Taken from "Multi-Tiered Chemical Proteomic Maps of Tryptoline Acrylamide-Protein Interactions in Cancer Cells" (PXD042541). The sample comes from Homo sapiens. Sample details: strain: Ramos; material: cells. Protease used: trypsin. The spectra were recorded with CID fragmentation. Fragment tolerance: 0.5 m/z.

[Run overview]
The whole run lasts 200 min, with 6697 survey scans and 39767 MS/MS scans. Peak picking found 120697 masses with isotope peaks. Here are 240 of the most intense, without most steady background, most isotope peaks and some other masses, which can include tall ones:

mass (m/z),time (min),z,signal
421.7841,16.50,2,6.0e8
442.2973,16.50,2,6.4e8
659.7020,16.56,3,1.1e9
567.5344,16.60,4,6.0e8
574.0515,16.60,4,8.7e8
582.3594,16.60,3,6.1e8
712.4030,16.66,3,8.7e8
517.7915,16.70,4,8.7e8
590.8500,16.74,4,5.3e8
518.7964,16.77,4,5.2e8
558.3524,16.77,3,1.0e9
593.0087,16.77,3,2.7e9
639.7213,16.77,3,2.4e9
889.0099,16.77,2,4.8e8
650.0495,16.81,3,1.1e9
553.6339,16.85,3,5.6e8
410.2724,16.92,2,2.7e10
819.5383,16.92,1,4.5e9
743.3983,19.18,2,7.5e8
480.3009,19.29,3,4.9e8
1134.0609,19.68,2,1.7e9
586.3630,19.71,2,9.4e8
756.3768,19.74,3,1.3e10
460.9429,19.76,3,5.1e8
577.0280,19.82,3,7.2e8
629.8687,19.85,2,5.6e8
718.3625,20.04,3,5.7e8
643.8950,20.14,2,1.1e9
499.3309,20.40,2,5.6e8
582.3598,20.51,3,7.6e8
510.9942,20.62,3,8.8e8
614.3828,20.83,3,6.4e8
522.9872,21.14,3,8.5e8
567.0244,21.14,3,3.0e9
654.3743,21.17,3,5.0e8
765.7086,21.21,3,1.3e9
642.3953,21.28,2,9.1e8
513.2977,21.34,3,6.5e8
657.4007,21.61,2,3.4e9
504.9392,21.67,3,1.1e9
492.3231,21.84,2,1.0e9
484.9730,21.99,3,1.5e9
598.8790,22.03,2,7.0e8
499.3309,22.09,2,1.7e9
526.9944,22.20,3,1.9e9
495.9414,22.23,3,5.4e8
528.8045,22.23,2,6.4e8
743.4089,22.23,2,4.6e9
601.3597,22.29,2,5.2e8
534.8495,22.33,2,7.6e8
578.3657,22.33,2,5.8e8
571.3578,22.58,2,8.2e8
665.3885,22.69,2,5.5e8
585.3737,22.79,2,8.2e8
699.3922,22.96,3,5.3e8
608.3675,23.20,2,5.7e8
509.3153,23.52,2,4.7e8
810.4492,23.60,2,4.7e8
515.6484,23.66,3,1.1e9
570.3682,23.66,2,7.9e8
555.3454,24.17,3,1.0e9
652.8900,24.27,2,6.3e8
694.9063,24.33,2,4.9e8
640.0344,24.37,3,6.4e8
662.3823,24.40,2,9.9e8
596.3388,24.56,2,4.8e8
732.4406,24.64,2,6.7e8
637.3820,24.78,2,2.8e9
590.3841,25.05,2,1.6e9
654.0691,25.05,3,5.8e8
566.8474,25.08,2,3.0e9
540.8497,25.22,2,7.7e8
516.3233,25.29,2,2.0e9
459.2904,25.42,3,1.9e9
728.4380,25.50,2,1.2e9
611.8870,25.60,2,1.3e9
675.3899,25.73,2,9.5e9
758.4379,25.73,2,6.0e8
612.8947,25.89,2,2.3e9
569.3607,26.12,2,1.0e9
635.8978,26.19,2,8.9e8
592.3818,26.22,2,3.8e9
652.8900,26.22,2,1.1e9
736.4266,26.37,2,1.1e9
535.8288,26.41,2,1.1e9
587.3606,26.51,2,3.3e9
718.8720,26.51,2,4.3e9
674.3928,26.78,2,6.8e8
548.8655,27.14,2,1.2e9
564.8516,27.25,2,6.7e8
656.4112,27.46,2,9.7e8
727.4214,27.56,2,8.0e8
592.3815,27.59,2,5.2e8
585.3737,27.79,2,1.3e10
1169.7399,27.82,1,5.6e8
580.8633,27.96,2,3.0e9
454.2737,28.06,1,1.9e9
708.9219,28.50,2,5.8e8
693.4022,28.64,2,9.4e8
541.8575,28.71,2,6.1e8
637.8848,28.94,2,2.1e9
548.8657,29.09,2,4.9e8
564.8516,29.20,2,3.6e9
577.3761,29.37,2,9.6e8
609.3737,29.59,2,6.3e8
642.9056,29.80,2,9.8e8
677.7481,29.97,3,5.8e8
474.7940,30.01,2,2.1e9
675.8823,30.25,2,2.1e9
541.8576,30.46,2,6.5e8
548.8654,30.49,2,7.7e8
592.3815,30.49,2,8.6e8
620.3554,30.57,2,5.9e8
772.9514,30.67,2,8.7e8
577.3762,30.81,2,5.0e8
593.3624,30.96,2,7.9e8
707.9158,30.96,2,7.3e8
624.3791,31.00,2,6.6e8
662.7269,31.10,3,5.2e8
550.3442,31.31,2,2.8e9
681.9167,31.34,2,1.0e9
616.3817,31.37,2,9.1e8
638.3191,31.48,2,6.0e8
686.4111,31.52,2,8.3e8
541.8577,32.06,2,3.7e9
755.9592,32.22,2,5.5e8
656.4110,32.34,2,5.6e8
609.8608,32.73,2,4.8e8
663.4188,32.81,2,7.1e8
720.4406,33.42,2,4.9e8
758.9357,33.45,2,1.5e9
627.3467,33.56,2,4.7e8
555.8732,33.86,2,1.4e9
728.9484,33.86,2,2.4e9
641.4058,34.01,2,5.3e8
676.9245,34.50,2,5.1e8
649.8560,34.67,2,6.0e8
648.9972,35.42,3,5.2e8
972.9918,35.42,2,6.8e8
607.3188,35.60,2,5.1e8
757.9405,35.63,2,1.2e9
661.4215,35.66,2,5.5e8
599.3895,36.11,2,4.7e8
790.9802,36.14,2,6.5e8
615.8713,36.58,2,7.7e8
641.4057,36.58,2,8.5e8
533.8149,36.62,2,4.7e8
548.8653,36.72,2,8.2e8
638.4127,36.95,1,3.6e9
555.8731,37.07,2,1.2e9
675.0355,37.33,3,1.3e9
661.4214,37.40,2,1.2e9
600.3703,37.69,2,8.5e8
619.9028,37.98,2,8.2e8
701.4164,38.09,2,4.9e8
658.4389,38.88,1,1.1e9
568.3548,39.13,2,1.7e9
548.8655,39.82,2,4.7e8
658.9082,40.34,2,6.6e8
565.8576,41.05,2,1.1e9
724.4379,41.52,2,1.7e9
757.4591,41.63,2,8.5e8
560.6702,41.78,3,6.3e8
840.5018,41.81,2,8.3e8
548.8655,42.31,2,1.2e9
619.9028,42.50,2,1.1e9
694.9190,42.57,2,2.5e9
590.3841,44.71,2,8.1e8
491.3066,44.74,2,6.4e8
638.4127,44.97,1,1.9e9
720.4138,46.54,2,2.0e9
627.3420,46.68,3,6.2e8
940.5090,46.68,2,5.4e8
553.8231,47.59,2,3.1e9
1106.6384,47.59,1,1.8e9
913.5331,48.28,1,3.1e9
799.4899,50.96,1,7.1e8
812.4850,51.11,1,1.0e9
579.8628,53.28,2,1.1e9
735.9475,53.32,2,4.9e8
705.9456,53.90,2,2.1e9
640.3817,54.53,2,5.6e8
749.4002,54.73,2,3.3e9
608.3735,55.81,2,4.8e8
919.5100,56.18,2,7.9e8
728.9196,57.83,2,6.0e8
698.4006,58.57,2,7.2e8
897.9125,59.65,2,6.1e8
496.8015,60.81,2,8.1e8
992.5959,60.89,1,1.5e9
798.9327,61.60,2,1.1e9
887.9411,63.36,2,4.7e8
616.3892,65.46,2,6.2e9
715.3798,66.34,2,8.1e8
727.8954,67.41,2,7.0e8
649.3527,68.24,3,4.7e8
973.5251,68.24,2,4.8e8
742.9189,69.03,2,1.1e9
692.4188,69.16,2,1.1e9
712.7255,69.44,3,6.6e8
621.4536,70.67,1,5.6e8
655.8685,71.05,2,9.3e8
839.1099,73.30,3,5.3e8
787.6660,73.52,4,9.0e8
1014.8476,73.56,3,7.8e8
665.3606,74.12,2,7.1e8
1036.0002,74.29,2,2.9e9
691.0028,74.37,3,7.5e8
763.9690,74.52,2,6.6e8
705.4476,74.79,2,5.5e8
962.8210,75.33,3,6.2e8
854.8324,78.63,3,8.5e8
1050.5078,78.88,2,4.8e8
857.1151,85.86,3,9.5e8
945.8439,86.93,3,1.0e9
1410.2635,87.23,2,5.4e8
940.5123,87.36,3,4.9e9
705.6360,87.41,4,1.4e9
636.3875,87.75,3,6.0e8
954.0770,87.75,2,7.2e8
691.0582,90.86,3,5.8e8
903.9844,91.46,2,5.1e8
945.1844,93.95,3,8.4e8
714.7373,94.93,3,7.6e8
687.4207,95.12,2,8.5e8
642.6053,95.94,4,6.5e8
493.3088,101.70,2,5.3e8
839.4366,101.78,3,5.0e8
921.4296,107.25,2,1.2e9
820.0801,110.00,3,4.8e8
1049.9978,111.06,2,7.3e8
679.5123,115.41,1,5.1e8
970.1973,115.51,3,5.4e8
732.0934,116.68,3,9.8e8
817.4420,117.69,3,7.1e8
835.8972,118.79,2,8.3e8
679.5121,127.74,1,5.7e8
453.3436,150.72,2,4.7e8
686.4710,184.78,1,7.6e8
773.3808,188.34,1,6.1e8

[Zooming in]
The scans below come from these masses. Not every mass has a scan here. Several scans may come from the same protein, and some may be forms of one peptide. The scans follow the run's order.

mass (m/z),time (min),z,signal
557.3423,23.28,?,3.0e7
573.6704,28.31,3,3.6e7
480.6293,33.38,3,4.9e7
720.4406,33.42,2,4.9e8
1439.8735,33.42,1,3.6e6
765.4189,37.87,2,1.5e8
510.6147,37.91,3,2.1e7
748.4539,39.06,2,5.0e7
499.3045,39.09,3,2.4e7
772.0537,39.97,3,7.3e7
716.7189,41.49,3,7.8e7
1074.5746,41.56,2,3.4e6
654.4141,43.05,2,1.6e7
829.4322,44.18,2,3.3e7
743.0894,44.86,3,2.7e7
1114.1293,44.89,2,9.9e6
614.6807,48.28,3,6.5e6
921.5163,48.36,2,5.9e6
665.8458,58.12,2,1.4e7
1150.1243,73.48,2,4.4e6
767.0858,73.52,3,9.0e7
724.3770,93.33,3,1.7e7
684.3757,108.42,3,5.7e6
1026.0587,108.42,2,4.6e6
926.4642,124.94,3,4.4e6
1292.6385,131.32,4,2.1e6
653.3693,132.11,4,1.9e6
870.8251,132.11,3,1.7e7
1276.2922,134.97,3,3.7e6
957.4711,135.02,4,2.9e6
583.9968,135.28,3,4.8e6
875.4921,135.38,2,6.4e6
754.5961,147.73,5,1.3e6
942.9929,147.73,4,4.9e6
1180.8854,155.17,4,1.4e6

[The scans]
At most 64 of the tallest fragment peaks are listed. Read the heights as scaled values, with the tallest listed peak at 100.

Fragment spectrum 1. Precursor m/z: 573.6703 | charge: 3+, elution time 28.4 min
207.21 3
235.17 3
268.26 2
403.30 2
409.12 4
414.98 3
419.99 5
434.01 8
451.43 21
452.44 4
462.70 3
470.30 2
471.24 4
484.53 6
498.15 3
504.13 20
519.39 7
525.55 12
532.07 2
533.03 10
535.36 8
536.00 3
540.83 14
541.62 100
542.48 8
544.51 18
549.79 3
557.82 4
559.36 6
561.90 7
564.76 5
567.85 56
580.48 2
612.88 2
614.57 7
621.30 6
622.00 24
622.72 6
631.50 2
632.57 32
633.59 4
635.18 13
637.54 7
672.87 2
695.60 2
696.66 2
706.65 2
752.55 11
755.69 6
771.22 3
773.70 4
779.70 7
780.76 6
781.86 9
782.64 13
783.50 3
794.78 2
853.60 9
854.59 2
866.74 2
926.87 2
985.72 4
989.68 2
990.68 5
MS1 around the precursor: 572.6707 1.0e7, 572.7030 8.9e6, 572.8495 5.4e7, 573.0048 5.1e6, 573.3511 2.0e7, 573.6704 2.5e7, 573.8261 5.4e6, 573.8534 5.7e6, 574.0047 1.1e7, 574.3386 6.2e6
Match: [+304.2071]-TLIPHTDGEK[+304.2071]
Match confidence: 99%
Next best: n/a
Source protein: Transcription factor AP-4 (TFAP4, Q01664)
Fragment assignments:
541.62,b7++
567.85,prec-H2O+++
632.57,b3
451.43,y1
544.51,y7++
635.18,b9++
752.55,y4
533.03,b7-H2O++
853.60,y5
434.01,b5++
637.54,y3
519.39,b2
614.57,b3-H2O
484.53,b6++
990.68,y6
633.59,b3 isotope
452.44,y1 isotope
580.48,y2
854.59,y5 isotope
866.74,b5

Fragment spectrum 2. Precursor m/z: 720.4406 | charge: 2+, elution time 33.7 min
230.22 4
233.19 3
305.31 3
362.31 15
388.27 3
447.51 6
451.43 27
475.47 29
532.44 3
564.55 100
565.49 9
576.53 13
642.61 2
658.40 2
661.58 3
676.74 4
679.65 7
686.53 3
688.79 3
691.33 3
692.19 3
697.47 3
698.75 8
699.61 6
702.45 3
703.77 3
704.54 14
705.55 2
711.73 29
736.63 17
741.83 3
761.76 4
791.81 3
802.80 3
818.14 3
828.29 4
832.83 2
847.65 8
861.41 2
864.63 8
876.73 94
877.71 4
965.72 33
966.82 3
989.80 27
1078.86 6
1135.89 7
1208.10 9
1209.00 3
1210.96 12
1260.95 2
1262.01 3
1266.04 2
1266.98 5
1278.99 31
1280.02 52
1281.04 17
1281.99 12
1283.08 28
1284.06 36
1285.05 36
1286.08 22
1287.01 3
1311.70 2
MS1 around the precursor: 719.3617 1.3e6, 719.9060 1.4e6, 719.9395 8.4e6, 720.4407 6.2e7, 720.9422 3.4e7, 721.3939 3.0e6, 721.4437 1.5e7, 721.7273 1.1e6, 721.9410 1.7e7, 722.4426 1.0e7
Match: [+304.2071]-GITQGDLK[+304.2071]
Match confidence: 99%
Next best: n/a
Source protein: Transcription regulator protein BACH2 (BACH2, Q9BYV9)
Fragment assignments:
564.55,y2
876.73,b6
965.72,y6
711.73,prec-H2O++
475.47,b2
451.43,y1
989.80,b7
736.63,y4
362.31,b1
704.54,b4
576.53,b3
565.49,y2 isotope
847.65,y5-NH3
864.63,y5
679.65,y3
1078.86,y7
447.51,a2
877.71,b6 isotope
661.58,y3-H2O
966.82,y6 isotope
686.53,b4-H2O
705.55,b4 isotope

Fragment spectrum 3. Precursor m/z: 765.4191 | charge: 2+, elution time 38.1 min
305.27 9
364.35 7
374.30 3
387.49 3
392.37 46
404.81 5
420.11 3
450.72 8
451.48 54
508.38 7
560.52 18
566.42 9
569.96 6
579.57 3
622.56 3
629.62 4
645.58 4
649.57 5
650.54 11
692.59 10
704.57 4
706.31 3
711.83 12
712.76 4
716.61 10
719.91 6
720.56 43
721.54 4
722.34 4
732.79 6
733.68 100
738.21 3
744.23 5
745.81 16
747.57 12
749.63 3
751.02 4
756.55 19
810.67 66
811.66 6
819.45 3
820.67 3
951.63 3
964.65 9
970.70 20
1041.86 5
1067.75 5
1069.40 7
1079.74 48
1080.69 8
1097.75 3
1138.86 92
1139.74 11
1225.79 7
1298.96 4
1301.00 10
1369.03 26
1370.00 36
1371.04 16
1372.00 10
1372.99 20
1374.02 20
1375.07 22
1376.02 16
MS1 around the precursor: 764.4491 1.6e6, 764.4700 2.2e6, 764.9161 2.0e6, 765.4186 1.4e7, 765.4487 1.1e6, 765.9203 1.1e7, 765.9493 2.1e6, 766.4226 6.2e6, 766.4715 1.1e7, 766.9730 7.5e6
Match: [+304.2071]-SPAC[+57.0215]PFDK[+304.2071]
Match confidence: 99%
Next best: n/a
Source protein: Transcription regulator protein BACH2 (BACH2, Q9BYV9)
Fragment assignments:
1138.86,y7
810.67,y4
451.48,y1
1079.74,b7
392.37,b1
720.56,b4
970.70,y5
756.55,prec-H2O++
560.52,b3
1139.74,y7 isotope
692.59,a4
566.42,y2
964.65,b6
1080.69,b7 isotope
364.35,a1
569.96,y7++
811.66,y4 isotope
1041.86,y6
721.54,b4 isotope

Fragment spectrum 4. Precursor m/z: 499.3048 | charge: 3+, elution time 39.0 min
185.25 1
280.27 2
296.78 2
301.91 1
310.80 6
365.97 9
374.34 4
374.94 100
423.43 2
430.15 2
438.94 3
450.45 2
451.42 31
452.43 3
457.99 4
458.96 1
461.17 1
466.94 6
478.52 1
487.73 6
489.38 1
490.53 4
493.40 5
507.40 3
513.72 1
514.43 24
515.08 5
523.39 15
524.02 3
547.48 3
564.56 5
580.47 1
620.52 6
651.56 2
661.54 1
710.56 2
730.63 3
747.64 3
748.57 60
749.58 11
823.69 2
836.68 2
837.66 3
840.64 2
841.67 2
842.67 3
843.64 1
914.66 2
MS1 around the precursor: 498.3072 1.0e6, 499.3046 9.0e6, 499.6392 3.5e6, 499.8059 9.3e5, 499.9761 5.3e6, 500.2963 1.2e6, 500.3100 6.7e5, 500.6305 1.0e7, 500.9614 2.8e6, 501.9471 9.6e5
Match: [+304.2071]-DSLQPSIK[+304.2071]
Match confidence: 99%
Next best: n/a
Source protein: Vezatin (VEZT, Q9HBM0)
Fragment assignments:
374.94,b4++ or y4++
748.57,y4 or b4
451.42,y1
514.43,b7-H2O++
523.39,b7++
365.97,b4-H2O++ or y4-H2O++
620.52,b3
466.94,b6++
564.56,y2
457.99,b6-H2O++
507.40,b2
452.43,y1 isotope
438.94,y5++
547.48,y2-NH3
423.43,b5++
914.66,b6-H2O
651.56,y3

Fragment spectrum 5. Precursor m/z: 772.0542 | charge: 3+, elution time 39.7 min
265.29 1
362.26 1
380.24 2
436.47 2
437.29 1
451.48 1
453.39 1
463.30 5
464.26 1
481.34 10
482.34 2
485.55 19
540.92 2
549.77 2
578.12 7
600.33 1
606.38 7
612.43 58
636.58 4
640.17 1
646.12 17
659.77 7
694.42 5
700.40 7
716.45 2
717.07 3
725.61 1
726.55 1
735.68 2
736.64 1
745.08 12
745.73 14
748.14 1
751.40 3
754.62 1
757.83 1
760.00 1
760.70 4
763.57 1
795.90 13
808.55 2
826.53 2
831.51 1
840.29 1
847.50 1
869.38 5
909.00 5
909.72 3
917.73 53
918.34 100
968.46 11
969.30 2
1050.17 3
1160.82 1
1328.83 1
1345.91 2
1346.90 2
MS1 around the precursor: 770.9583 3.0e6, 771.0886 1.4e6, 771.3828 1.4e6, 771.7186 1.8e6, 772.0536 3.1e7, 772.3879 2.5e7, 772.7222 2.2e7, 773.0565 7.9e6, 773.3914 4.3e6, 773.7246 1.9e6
Match: TDYTPFTGNYGQPHVGQK[+304.2071]
Match confidence: 99%
Next best: n/a
Source protein: Transcription regulator protein BACH2 (BACH2, Q9BYV9)
Fragment assignments:
612.43,y14+++
917.73,y14++
485.55,y6++
646.12,y15+++
795.90,y12++
745.08,y11++
968.46,y15++
481.34,b4
659.77,y9++
700.40,y16+++
463.30,b4-H2O
869.38,y13++
636.58,y3
482.34,b4 isotope
380.24,b3
464.26,b4-H2O isotope

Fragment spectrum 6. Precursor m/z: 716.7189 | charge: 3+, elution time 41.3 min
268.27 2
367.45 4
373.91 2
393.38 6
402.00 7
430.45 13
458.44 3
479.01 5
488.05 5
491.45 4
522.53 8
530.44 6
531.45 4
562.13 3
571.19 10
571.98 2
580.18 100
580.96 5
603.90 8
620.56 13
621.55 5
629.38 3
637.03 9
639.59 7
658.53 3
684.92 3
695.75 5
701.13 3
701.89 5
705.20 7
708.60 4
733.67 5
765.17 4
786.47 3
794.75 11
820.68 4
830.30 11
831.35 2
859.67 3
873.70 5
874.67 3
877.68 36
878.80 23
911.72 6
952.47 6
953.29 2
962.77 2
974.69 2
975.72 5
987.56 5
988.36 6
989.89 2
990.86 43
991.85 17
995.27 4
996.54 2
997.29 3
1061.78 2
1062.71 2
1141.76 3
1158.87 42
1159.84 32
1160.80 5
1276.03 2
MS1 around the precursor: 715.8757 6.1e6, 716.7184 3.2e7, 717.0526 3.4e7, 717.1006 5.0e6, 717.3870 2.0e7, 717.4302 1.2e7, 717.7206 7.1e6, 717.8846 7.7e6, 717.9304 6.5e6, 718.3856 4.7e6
Match: [+304.2071]-SVELSGLPSTSQQHFAR
Match confidence: 99%
Next best: n/a
Source protein: Transcription regulator protein BACH2 (BACH2, Q9BYV9)
Fragment assignments:
580.18,y10++
990.86,b7
1158.87,y10
877.68,b6
1159.84,y10 isotope
991.85,b7 isotope
620.56,b3
430.45,b6-H2O++
571.19,y10-H2O++
530.44,y4
393.38,y3
873.70,y7
621.55,b3 isotope
488.05,y8++
733.67,b4
765.17,y14++
491.45,b2
820.68,b5
708.60,y13++
859.67,b6-H2O
874.67,y7 isotope
658.53,y5
1141.76,y10-NH3
974.69,y8
1061.78,y9
1276.03,b10
962.77,a7

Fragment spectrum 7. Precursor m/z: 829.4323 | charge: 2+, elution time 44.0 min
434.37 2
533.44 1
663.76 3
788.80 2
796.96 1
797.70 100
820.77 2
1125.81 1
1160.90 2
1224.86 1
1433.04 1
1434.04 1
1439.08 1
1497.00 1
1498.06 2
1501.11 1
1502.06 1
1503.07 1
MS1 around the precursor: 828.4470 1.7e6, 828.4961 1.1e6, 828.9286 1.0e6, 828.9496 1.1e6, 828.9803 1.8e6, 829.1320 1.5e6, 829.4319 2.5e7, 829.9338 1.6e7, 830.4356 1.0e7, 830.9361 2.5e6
Match: [+304.2071]-EVSNFTM[+15.9949]GSPLR
Match confidence: 60%
Next best: n/a
Source protein: Transcription regulator protein BACH2 (BACH2, Q9BYV9), if the peptide is right
Fragment assignments: none made

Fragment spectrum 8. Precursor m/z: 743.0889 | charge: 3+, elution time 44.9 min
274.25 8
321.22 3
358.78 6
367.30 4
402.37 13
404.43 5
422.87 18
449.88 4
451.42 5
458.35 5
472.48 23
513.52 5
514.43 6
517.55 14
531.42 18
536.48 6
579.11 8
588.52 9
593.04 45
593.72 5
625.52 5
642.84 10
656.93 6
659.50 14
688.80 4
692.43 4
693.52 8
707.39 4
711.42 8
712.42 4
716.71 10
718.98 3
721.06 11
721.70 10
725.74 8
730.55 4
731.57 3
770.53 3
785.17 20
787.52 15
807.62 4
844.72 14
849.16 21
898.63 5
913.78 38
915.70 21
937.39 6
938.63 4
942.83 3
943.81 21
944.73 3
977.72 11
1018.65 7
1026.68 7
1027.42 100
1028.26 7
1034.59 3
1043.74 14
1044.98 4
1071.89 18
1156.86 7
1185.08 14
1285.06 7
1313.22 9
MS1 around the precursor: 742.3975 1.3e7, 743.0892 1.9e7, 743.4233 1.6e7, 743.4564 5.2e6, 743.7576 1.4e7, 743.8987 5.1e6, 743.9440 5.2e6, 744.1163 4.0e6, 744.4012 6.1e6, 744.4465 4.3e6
Match: [+304.2071]-VIAQQVQLQQQQEQVR
Match confidence: 99%
Next best: n/a
Source protein: Transcription factor AP-4 (TFAP4, Q01664)
Fragment assignments:
1027.42,b15++
593.04,b8++
913.78,b13++
472.48,b6++
915.70,y7
849.16,b12++
943.81,b6
785.17,b11++
531.42,y4
1071.89,b7
787.52,y6
659.50,y5
844.72,b5
517.55,b2
1043.74,y8
402.37,y3
721.06,b10++
977.72,b14++
642.84,y10++
716.71,b4
588.52,b3
274.25,y2
579.11,y9++
1026.68,y8-NH3
1156.86,y9
514.43,y4-NH3
404.43,b1
898.63,y7-NH3
770.53,y6-NH3
944.73,b6 isotope

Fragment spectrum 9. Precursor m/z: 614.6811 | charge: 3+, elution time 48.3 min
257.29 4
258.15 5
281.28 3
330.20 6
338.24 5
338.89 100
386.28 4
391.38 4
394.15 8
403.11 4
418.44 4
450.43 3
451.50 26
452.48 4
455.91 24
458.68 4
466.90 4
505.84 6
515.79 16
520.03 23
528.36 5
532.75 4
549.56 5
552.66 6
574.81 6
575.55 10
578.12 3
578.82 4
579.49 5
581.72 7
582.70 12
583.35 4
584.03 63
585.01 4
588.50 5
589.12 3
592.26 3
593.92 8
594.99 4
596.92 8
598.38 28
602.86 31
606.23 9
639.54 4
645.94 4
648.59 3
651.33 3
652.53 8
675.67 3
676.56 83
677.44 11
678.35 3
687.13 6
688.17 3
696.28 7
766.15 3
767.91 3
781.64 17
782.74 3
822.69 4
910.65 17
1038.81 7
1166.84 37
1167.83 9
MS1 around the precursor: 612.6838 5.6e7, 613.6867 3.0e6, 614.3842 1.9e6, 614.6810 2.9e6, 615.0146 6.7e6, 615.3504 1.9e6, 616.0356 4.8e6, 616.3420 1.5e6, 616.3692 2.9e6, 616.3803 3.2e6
Match: [+304.2071]-LSFEEQQPQK[+304.2071]
Match confidence: 99%
Next best: n/a
Source protein: E3 ubiquitin-protein ligase TRIM56 (TRIM56, Q9BRZ2)
Fragment assignments:
338.89,y3++
676.56,y3
584.03,b7++
1166.84,b7
451.50,y1
455.91,b5++
520.03,b6++
781.64,b4
910.65,b5
677.44,y3 isotope
1167.83,b7 isotope
652.53,b3
1038.81,b6
579.49,y2
452.48,y1 isotope
418.44,b1
466.90,y5++
782.74,b4 isotope

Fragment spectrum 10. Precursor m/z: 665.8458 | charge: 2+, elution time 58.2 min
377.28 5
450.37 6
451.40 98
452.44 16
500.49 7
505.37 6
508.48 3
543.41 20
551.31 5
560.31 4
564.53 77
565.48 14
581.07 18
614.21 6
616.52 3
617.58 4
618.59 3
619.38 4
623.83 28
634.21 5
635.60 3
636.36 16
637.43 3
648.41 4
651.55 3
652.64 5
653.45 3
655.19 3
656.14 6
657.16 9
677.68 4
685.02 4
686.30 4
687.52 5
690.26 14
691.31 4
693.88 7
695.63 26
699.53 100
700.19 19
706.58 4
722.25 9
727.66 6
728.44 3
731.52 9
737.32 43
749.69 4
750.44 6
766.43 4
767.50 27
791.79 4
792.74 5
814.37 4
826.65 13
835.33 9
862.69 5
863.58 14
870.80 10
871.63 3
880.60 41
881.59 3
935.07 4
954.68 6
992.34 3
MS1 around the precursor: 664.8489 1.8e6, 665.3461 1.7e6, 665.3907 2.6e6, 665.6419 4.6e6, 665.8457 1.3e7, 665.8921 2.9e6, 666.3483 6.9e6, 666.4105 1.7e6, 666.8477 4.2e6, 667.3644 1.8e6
Match: NDFQMMIK[+304.2071]
Match confidence: 99%
Next best: n/a
Source protein: Transcription regulator protein BACH2 (BACH2, Q9BYV9)
Fragment assignments:
451.40,y1
564.53,y2
880.60,b7
767.50,b6
695.63,y3
636.36,b5
452.44,y1 isotope
565.48,y2 isotope
826.65,y4
657.16,prec-H2O++
954.68,y5
750.44,b6-NH3
505.37,b4
377.28,b3
619.38,b5-NH3
637.43,b5 isotope
881.59,b7 isotope

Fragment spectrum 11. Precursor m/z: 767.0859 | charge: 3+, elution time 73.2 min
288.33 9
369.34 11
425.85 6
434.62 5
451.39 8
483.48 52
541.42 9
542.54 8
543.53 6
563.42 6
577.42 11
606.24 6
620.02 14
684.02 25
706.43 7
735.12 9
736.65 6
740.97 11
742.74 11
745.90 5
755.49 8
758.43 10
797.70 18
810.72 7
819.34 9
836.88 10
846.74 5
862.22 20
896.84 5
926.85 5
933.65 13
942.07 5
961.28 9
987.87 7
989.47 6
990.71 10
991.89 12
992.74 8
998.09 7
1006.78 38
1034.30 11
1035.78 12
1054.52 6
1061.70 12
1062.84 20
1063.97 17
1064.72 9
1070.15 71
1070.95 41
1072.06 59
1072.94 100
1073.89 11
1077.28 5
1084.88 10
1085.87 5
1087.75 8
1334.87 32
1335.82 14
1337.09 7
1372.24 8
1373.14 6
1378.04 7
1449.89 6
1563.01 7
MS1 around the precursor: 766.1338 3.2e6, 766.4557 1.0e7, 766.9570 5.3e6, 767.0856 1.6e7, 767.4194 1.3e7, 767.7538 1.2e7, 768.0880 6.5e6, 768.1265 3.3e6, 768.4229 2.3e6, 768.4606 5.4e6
Match: [+304.2071]-K[+304.2071]LDC[+57.0215]IQNLEC[+57.0215]EIR
Match confidence: 99%
Next best: n/a
Source protein: Transcription regulator protein BACH2 (BACH2, Q9BYV9)
Fragment assignments:
483.48,b3++
1006.78,b11++
1334.87,y10
684.02,b6++
862.22,b9++
797.70,b8++
1335.82,y10 isotope
620.02,b5++
933.65,y7
1061.70,y8
369.34,b1++
740.97,b7++
577.42,y4
288.33,y2
819.34,y6
1563.01,y12
706.43,y5
563.42,b4++
1449.89,y11
942.07,b10++

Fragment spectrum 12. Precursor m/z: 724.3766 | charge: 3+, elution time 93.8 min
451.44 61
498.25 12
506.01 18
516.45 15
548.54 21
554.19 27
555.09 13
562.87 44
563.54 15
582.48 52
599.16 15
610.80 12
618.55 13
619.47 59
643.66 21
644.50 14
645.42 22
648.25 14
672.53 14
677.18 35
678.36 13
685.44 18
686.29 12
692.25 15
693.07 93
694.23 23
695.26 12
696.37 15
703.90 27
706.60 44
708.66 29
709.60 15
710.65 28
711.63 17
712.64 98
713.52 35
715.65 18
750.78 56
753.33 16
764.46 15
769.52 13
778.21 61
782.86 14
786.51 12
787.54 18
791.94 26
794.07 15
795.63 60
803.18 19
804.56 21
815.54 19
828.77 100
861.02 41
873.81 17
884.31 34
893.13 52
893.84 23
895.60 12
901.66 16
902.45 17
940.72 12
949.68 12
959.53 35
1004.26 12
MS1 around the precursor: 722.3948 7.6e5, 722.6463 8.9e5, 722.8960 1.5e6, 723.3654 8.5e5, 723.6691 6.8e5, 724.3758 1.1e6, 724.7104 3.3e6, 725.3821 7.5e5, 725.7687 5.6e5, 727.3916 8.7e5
Match: not identified

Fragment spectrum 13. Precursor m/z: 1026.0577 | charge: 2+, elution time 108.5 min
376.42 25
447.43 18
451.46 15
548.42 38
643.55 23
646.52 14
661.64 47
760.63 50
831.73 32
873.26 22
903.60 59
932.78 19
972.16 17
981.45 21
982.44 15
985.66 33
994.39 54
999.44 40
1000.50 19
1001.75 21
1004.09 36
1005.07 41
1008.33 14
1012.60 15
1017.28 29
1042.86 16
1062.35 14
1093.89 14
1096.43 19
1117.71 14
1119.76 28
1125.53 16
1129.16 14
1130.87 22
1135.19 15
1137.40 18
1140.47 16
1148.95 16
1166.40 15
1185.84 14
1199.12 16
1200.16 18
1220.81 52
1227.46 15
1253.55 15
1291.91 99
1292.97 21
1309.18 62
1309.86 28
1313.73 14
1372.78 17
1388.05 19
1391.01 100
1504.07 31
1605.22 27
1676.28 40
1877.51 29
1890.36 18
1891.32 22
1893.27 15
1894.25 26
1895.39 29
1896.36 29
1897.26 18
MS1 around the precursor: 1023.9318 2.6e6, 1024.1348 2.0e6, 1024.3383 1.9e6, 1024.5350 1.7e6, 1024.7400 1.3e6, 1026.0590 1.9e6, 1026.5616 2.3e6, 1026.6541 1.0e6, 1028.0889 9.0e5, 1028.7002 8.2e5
Match: [+304.2071]-AATIVATSEGSLWGLDR
Match confidence: 99%
Next best: n/a
Source protein: cAMP-dependent protein kinase type II-alpha regulatory subunit (PRKAR2A, P13861)
Fragment assignments:
1391.01,y13
1291.91,y12
903.60,y8
1220.81,y11
760.63,b5
661.64,b4
1676.28,y16
548.42,b3
831.73,b6
1504.07,y14
1017.28,prec-H2O++
1119.76,y10
1605.22,y15
376.42,b1
643.55,b4-H2O
1130.87,b9-H2O
1001.75,b8-H2O
932.78,b7
1388.05,b12-H2O
447.43,b2
1148.95,b9
646.52,y5

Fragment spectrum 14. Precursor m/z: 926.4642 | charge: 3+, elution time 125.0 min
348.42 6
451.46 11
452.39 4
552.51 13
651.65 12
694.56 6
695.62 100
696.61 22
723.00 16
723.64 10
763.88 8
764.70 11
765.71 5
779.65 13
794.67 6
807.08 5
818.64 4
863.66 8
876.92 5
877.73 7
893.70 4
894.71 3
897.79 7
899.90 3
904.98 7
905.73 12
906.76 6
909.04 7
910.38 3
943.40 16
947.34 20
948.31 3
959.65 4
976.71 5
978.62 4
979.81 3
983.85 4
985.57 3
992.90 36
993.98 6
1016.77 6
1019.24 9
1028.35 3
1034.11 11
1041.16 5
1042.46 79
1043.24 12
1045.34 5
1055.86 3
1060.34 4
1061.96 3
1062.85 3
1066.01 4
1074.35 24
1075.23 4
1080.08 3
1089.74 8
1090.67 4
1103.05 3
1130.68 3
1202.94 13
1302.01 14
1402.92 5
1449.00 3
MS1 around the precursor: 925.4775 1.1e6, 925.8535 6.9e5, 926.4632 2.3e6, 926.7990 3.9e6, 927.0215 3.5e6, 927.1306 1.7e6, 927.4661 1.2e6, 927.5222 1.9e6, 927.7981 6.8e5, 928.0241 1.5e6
Match: NYPLNSESDNVTNYIC[+57.0215]VVPFK[+304.2071]
Match confidence: 60%
Next best: n/a
Source protein: Vezatin (VEZT, Q9HBM0), if the peptide is right
Fragment assignments:
695.62,y3
1042.46,b18++
992.90,b17++
696.61,y3 isotope
943.40,b16++
905.73,b8
451.46,y1
348.42,y3++
906.76,b8 isotope
794.67,y4
1045.34,y15++
893.70,y5
818.64,b7
452.39,y1 isotope
894.71,y5 isotope

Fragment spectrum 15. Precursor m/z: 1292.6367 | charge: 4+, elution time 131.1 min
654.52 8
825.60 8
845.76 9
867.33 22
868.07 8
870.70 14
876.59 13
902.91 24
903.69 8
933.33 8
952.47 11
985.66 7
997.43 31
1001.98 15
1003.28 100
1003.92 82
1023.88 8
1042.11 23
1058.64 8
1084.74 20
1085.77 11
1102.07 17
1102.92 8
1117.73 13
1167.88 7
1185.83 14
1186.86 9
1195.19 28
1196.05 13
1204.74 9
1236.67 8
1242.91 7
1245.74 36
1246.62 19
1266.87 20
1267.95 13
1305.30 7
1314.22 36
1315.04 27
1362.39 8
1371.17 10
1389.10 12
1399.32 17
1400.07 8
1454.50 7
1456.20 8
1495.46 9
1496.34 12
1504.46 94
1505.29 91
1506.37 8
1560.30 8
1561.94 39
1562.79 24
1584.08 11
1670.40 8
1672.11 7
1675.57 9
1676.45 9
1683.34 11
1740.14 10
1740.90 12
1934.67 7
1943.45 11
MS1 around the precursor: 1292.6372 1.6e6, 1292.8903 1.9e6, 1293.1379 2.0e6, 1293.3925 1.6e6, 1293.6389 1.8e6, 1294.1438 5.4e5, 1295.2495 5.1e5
Match: [+304.2071]-DAYGNC[+57.0215]VTVC[+57.0215]NMENLDPLGIHTGESIVVAPSQTLNDREYQLLR via the M+1 peak
Match confidence: 50%
Next best: [+304.2071]-DPIPEEQELEAYVDDIDIDSDFRK[+304.2071]DDFYYLSQEDK[+304.2071] 10%
Fragment assignments (best match):
1003.28,y27+++
1084.74,b7
1085.77,b7 isotope
825.60,b5
654.52,b3
985.66,b6

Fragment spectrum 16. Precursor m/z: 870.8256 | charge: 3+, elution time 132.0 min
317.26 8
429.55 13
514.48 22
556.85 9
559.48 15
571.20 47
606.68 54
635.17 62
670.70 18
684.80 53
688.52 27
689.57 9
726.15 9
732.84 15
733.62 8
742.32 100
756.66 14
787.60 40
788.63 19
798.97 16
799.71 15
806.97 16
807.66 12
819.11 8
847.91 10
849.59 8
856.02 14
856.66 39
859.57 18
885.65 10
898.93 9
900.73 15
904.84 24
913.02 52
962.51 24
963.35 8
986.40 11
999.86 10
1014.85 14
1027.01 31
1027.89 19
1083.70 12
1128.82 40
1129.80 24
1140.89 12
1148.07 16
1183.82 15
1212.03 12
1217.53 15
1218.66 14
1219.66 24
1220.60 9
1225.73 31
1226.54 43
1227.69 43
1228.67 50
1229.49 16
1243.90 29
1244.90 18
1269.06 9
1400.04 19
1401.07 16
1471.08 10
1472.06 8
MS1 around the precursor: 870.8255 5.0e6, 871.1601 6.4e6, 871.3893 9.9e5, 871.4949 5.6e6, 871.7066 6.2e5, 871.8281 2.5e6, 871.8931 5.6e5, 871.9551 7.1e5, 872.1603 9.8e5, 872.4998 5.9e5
Match: [+304.2071]-RPGLEGLLAGVDNNLVELEAAR
Match confidence: 99%
Next best: n/a
Source protein: E3 ubiquitin-protein ligase TRIM56 (TRIM56, Q9BRZ2)
Fragment assignments:
742.32,b12++
635.17,b10++
606.68,b9++
684.80,b11++
571.20,b8++
787.60,y7
1128.82,y10
1027.01,b17++
1243.90,y11
688.52,y6
1129.80,y10 isotope
962.51,b16++
514.48,b7++
1400.04,y13
788.63,y7 isotope
1244.90,y11 isotope
1401.07,y13 isotope
1148.07,b19++
900.73,y8
559.48,y5
1014.85,y9
429.55,b5++ or y4-NH3
1212.03,b9
1140.89,b8
999.86,a7
1471.08,y14
689.57,y6 isotope
1269.06,b10
1472.06,y14 isotope
317.26,y3

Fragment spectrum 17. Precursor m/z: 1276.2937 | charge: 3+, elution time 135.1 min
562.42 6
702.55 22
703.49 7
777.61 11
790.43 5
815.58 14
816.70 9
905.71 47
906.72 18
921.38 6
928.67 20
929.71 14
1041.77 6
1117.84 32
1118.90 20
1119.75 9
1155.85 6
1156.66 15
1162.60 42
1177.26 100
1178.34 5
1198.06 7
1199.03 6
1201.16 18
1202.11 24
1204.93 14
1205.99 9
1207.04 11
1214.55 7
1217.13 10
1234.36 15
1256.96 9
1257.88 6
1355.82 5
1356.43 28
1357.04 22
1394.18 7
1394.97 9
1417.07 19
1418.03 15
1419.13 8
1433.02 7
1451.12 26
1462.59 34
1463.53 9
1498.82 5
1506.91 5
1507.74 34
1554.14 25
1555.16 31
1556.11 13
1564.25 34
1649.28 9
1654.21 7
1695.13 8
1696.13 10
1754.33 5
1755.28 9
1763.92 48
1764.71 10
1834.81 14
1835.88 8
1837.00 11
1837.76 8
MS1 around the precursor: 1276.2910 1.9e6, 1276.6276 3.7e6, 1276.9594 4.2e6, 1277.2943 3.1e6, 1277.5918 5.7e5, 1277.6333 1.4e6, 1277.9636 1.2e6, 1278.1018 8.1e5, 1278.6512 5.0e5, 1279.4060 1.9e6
Match: [+42.0106]-SVDEK[+304.2071]PDSPMYVYESTVHC[+57.0215]TNILLGLNDQR
Match confidence: 99%
Next best: n/a
Source protein: Transcription regulator protein BACH2 (BACH2, Q9BYV9)
Fragment assignments:
905.71,b5
1117.84,b7
1554.14,y13
702.55,y6
928.67,y8
1118.90,b7 isotope
1417.07,y12
906.72,b5 isotope
1418.03,y12 isotope
815.58,y7
1204.93,b8
929.71,y8 isotope
777.61,y13++
1696.13,b12 isotope
1205.99,b8 isotope
1256.96,y11
816.70,y7 isotope
1695.13,b12
1433.02,b10
703.49,y6 isotope
921.38,y16++
1257.88,y11 isotope
1155.85,y10
1041.77,y9
1506.91,b23++
1355.82,y23++

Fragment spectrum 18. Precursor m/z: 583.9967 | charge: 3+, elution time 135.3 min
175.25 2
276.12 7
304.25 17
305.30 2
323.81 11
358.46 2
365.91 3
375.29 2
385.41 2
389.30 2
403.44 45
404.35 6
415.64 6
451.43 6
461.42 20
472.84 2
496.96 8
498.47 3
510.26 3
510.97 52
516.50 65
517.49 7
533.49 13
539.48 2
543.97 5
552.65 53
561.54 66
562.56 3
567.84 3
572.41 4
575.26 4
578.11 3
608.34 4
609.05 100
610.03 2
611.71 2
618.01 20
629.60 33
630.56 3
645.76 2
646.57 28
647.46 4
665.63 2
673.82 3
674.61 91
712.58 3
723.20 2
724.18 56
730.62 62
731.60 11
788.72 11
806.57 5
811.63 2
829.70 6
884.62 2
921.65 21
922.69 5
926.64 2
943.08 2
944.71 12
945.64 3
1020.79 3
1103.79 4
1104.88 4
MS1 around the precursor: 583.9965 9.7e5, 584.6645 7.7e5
Match: [+304.2071]-DILC[+57.0215]DVTLIVER
Match confidence: 99%
Next best: n/a
Source protein: Transcription regulator protein BACH2 (BACH2, Q9BYV9)
Fragment assignments:
609.05,b8-H2O++
674.61,b9++
561.54,b7++
516.50,y4
730.62,y6
724.18,b10++
552.65,b7-H2O++ or y9++
510.97,b6++
403.44,y3
629.60,y5
646.57,b3
921.65,b5
618.01,b8++
461.42,b5++
304.25,y2
533.49,b2
944.71,y8
731.60,y6 isotope
788.72,b11++
323.81,b3++
517.49,y4 isotope
404.35,y3 isotope
415.64,y7++
829.70,y7
922.69,b5 isotope
806.57,b4
543.97,y9-H2O++
647.46,b3 isotope
1103.79,b7-H2O
630.56,y5 isotope
498.47,y4-H2O
712.58,y6-H2O
1020.79,b6
945.64,y8 isotope
365.91,y6++
385.41,y3-H2O
175.25,y1
472.84,y8++

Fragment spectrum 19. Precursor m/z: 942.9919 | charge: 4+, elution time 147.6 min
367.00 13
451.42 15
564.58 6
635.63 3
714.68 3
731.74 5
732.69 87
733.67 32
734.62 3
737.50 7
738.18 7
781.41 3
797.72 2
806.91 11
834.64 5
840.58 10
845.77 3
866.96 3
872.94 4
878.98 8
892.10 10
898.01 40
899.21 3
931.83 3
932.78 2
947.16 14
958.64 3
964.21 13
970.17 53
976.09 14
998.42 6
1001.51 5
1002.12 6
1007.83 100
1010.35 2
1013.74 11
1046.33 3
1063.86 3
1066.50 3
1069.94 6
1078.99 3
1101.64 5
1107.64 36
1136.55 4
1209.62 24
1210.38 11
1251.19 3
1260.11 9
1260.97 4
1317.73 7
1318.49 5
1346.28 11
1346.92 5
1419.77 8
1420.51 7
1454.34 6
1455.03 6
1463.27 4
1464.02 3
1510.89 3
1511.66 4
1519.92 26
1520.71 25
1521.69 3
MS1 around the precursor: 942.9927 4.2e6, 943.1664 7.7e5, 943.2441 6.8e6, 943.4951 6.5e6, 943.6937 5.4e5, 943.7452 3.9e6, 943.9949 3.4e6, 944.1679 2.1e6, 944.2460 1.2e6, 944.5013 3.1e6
Match: [+304.2071]-ELGLGLSEEQISEEEAHNFTDGFSLPALK[+304.2071]
Match confidence: 90%
Next best: n/a
Source protein: Vezatin (VEZT, Q9HBM0)
Fragment assignments:
732.69,y4
733.67,y4 isotope
451.42,y1
976.09,y15++
367.00,y4++
840.58,y20-H2O+++
1260.11,b20++ or y20-H2O++
564.58,y2
635.63,y3

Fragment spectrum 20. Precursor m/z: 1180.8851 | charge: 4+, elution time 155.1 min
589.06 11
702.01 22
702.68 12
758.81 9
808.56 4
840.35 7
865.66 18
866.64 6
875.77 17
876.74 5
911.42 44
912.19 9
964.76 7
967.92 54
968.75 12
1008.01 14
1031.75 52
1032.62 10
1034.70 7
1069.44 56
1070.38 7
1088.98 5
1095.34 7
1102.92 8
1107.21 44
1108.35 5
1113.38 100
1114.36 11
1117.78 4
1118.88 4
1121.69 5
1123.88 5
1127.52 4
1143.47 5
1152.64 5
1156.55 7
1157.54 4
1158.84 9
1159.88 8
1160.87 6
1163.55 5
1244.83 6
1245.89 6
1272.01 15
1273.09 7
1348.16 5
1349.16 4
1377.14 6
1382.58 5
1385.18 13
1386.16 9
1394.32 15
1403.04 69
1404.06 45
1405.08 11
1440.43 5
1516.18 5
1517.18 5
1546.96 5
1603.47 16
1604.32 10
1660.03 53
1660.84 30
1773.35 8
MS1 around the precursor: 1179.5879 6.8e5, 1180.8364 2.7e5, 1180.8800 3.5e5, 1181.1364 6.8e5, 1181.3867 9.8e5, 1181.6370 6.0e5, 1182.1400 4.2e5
Match: [+304.2071]-DQ[+0.9840]M[+15.9949]LPEPISFEAAAIPVAEK[+304.2071]EEALLPEPDVPTDTK[+304.2071]
Match confidence: 25%
Next best: [+304.2071]-DQM[+15.9949]LPEPISFEAAAIPVAEK[+304.2071]EEALLPEPDVPTDTK[+304.2071] via the M+1 peak 10%
Source protein: Transcription regulator protein BACH2 (BACH2, Q9BYV9), if the peptide is right
Fragment assignments (best match):
1403.04,y10
1660.03,b25++
1404.06,y10 isotope
911.42,b14++
702.01,y10++
865.66,y5
1603.47,b24++
589.06,y8++
758.81,y11++
964.76,y6
866.64,y5 isotope
1546.96,b23++
1382.58,b20++

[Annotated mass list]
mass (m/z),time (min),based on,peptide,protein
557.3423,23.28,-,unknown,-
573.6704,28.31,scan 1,[+304.2071]-TLIPHTDGEK[+304.2071],TFAP4
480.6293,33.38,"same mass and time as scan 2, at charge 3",[+304.2071]-GITQGDLK[+304.2071],BACH2
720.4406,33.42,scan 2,[+304.2071]-GITQGDLK[+304.2071],BACH2
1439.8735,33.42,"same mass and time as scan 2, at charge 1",[+304.2071]-GITQGDLK[+304.2071],BACH2
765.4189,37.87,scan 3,[+304.2071]-SPAC[+57.0215]PFDK[+304.2071],BACH2
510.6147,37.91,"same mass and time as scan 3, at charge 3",[+304.2071]-SPAC[+57.0215]PFDK[+304.2071],BACH2
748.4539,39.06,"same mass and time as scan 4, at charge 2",[+304.2071]-DSLQPSIK[+304.2071],VEZT
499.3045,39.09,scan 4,[+304.2071]-DSLQPSIK[+304.2071],VEZT
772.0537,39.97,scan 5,TDYTPFTGNYGQPHVGQK[+304.2071],BACH2
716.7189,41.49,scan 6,[+304.2071]-SVELSGLPSTSQQHFAR,BACH2
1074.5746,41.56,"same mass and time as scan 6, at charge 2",[+304.2071]-SVELSGLPSTSQQHFAR,BACH2
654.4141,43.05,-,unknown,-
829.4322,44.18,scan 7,[+304.2071]-EVSNFTM[+15.9949]GSPLR (uncertain),"BACH2, if the peptide is right"
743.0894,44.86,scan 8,[+304.2071]-VIAQQVQLQQQQEQVR,TFAP4
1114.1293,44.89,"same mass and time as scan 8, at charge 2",[+304.2071]-VIAQQVQLQQQQEQVR,TFAP4
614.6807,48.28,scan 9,[+304.2071]-LSFEEQQPQK[+304.2071],TRIM56
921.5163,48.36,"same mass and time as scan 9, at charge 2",[+304.2071]-LSFEEQQPQK[+304.2071],TRIM56
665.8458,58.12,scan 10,NDFQMMIK[+304.2071],BACH2
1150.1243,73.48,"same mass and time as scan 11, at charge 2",[+304.2071]-K[+304.2071]LDC[+57.0215]IQNLEC[+57.0215]EIR,BACH2
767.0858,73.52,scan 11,[+304.2071]-K[+304.2071]LDC[+57.0215]IQNLEC[+57.0215]EIR,BACH2
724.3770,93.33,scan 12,unknown,-
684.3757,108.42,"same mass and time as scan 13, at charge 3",[+304.2071]-AATIVATSEGSLWGLDR,PRKAR2A
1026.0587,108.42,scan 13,[+304.2071]-AATIVATSEGSLWGLDR,PRKAR2A
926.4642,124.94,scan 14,NYPLNSESDNVTNYIC[+57.0215]VVPFK[+304.2071] (uncertain),"VEZT, if the peptide is right"
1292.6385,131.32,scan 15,[+304.2071]-DAYGNC[+57.0215]VTVC[+57.0215]NMENLDPLGIHTGESIVVAPSQTLNDREYQLLR via the M+1 peak (uncertain),-
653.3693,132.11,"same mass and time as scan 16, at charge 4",[+304.2071]-RPGLEGLLAGVDNNLVELEAAR,TRIM56
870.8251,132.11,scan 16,[+304.2071]-RPGLEGLLAGVDNNLVELEAAR,TRIM56
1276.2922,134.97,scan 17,[+42.0106]-SVDEK[+304.2071]PDSPMYVYESTVHC[+57.0215]TNILLGLNDQR,BACH2
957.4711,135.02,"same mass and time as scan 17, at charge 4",[+42.0106]-SVDEK[+304.2071]PDSPMYVYESTVHC[+57.0215]TNILLGLNDQR,BACH2
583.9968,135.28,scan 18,[+304.2071]-DILC[+57.0215]DVTLIVER,BACH2
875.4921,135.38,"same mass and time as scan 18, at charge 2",[+304.2071]-DILC[+57.0215]DVTLIVER,BACH2
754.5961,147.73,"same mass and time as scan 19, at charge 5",[+304.2071]-ELGLGLSEEQISEEEAHNFTDGFSLPALK[+304.2071],VEZT
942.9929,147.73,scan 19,[+304.2071]-ELGLGLSEEQISEEEAHNFTDGFSLPALK[+304.2071],VEZT
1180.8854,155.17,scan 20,[+304.2071]-DQ[+0.9840]M[+15.9949]LPEPISFEAAAIPVAEK[+304.2071]EEALLPEPDVPTDTK[+304.2071] (only a guess),"BACH2, if the peptide is right"

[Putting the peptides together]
- Scans 1 and 8: 2 peptides of Transcription factor AP-4 (TFAP4, Q01664). These scans cover residues 73-82 and 190-205 of its 338 residues.
- Scans 2, 3, 5, 6, 10, 11, 17 and 18: 8 peptides of Transcription regulator protein BACH2 (BACH2, Q9BYV9). These scans cover residues 2-31, 34-45, 350-400, 628-635 and 667-679 of its 841 residues. Scans 7 and 20 may belong here too.
- Scans 4 and 19: 2 peptides of Vezatin (VEZT, Q9HBM0). These scans cover residues 304-332 and 716-723 of its 779 residues. Scan 14 may belong here too.
- Scans 9 and 16: 2 peptides of E3 ubiquitin-protein ligase TRIM56 (TRIM56, Q9BRZ2). These scans cover residues 213-234 and 368-377 of its 755 residues.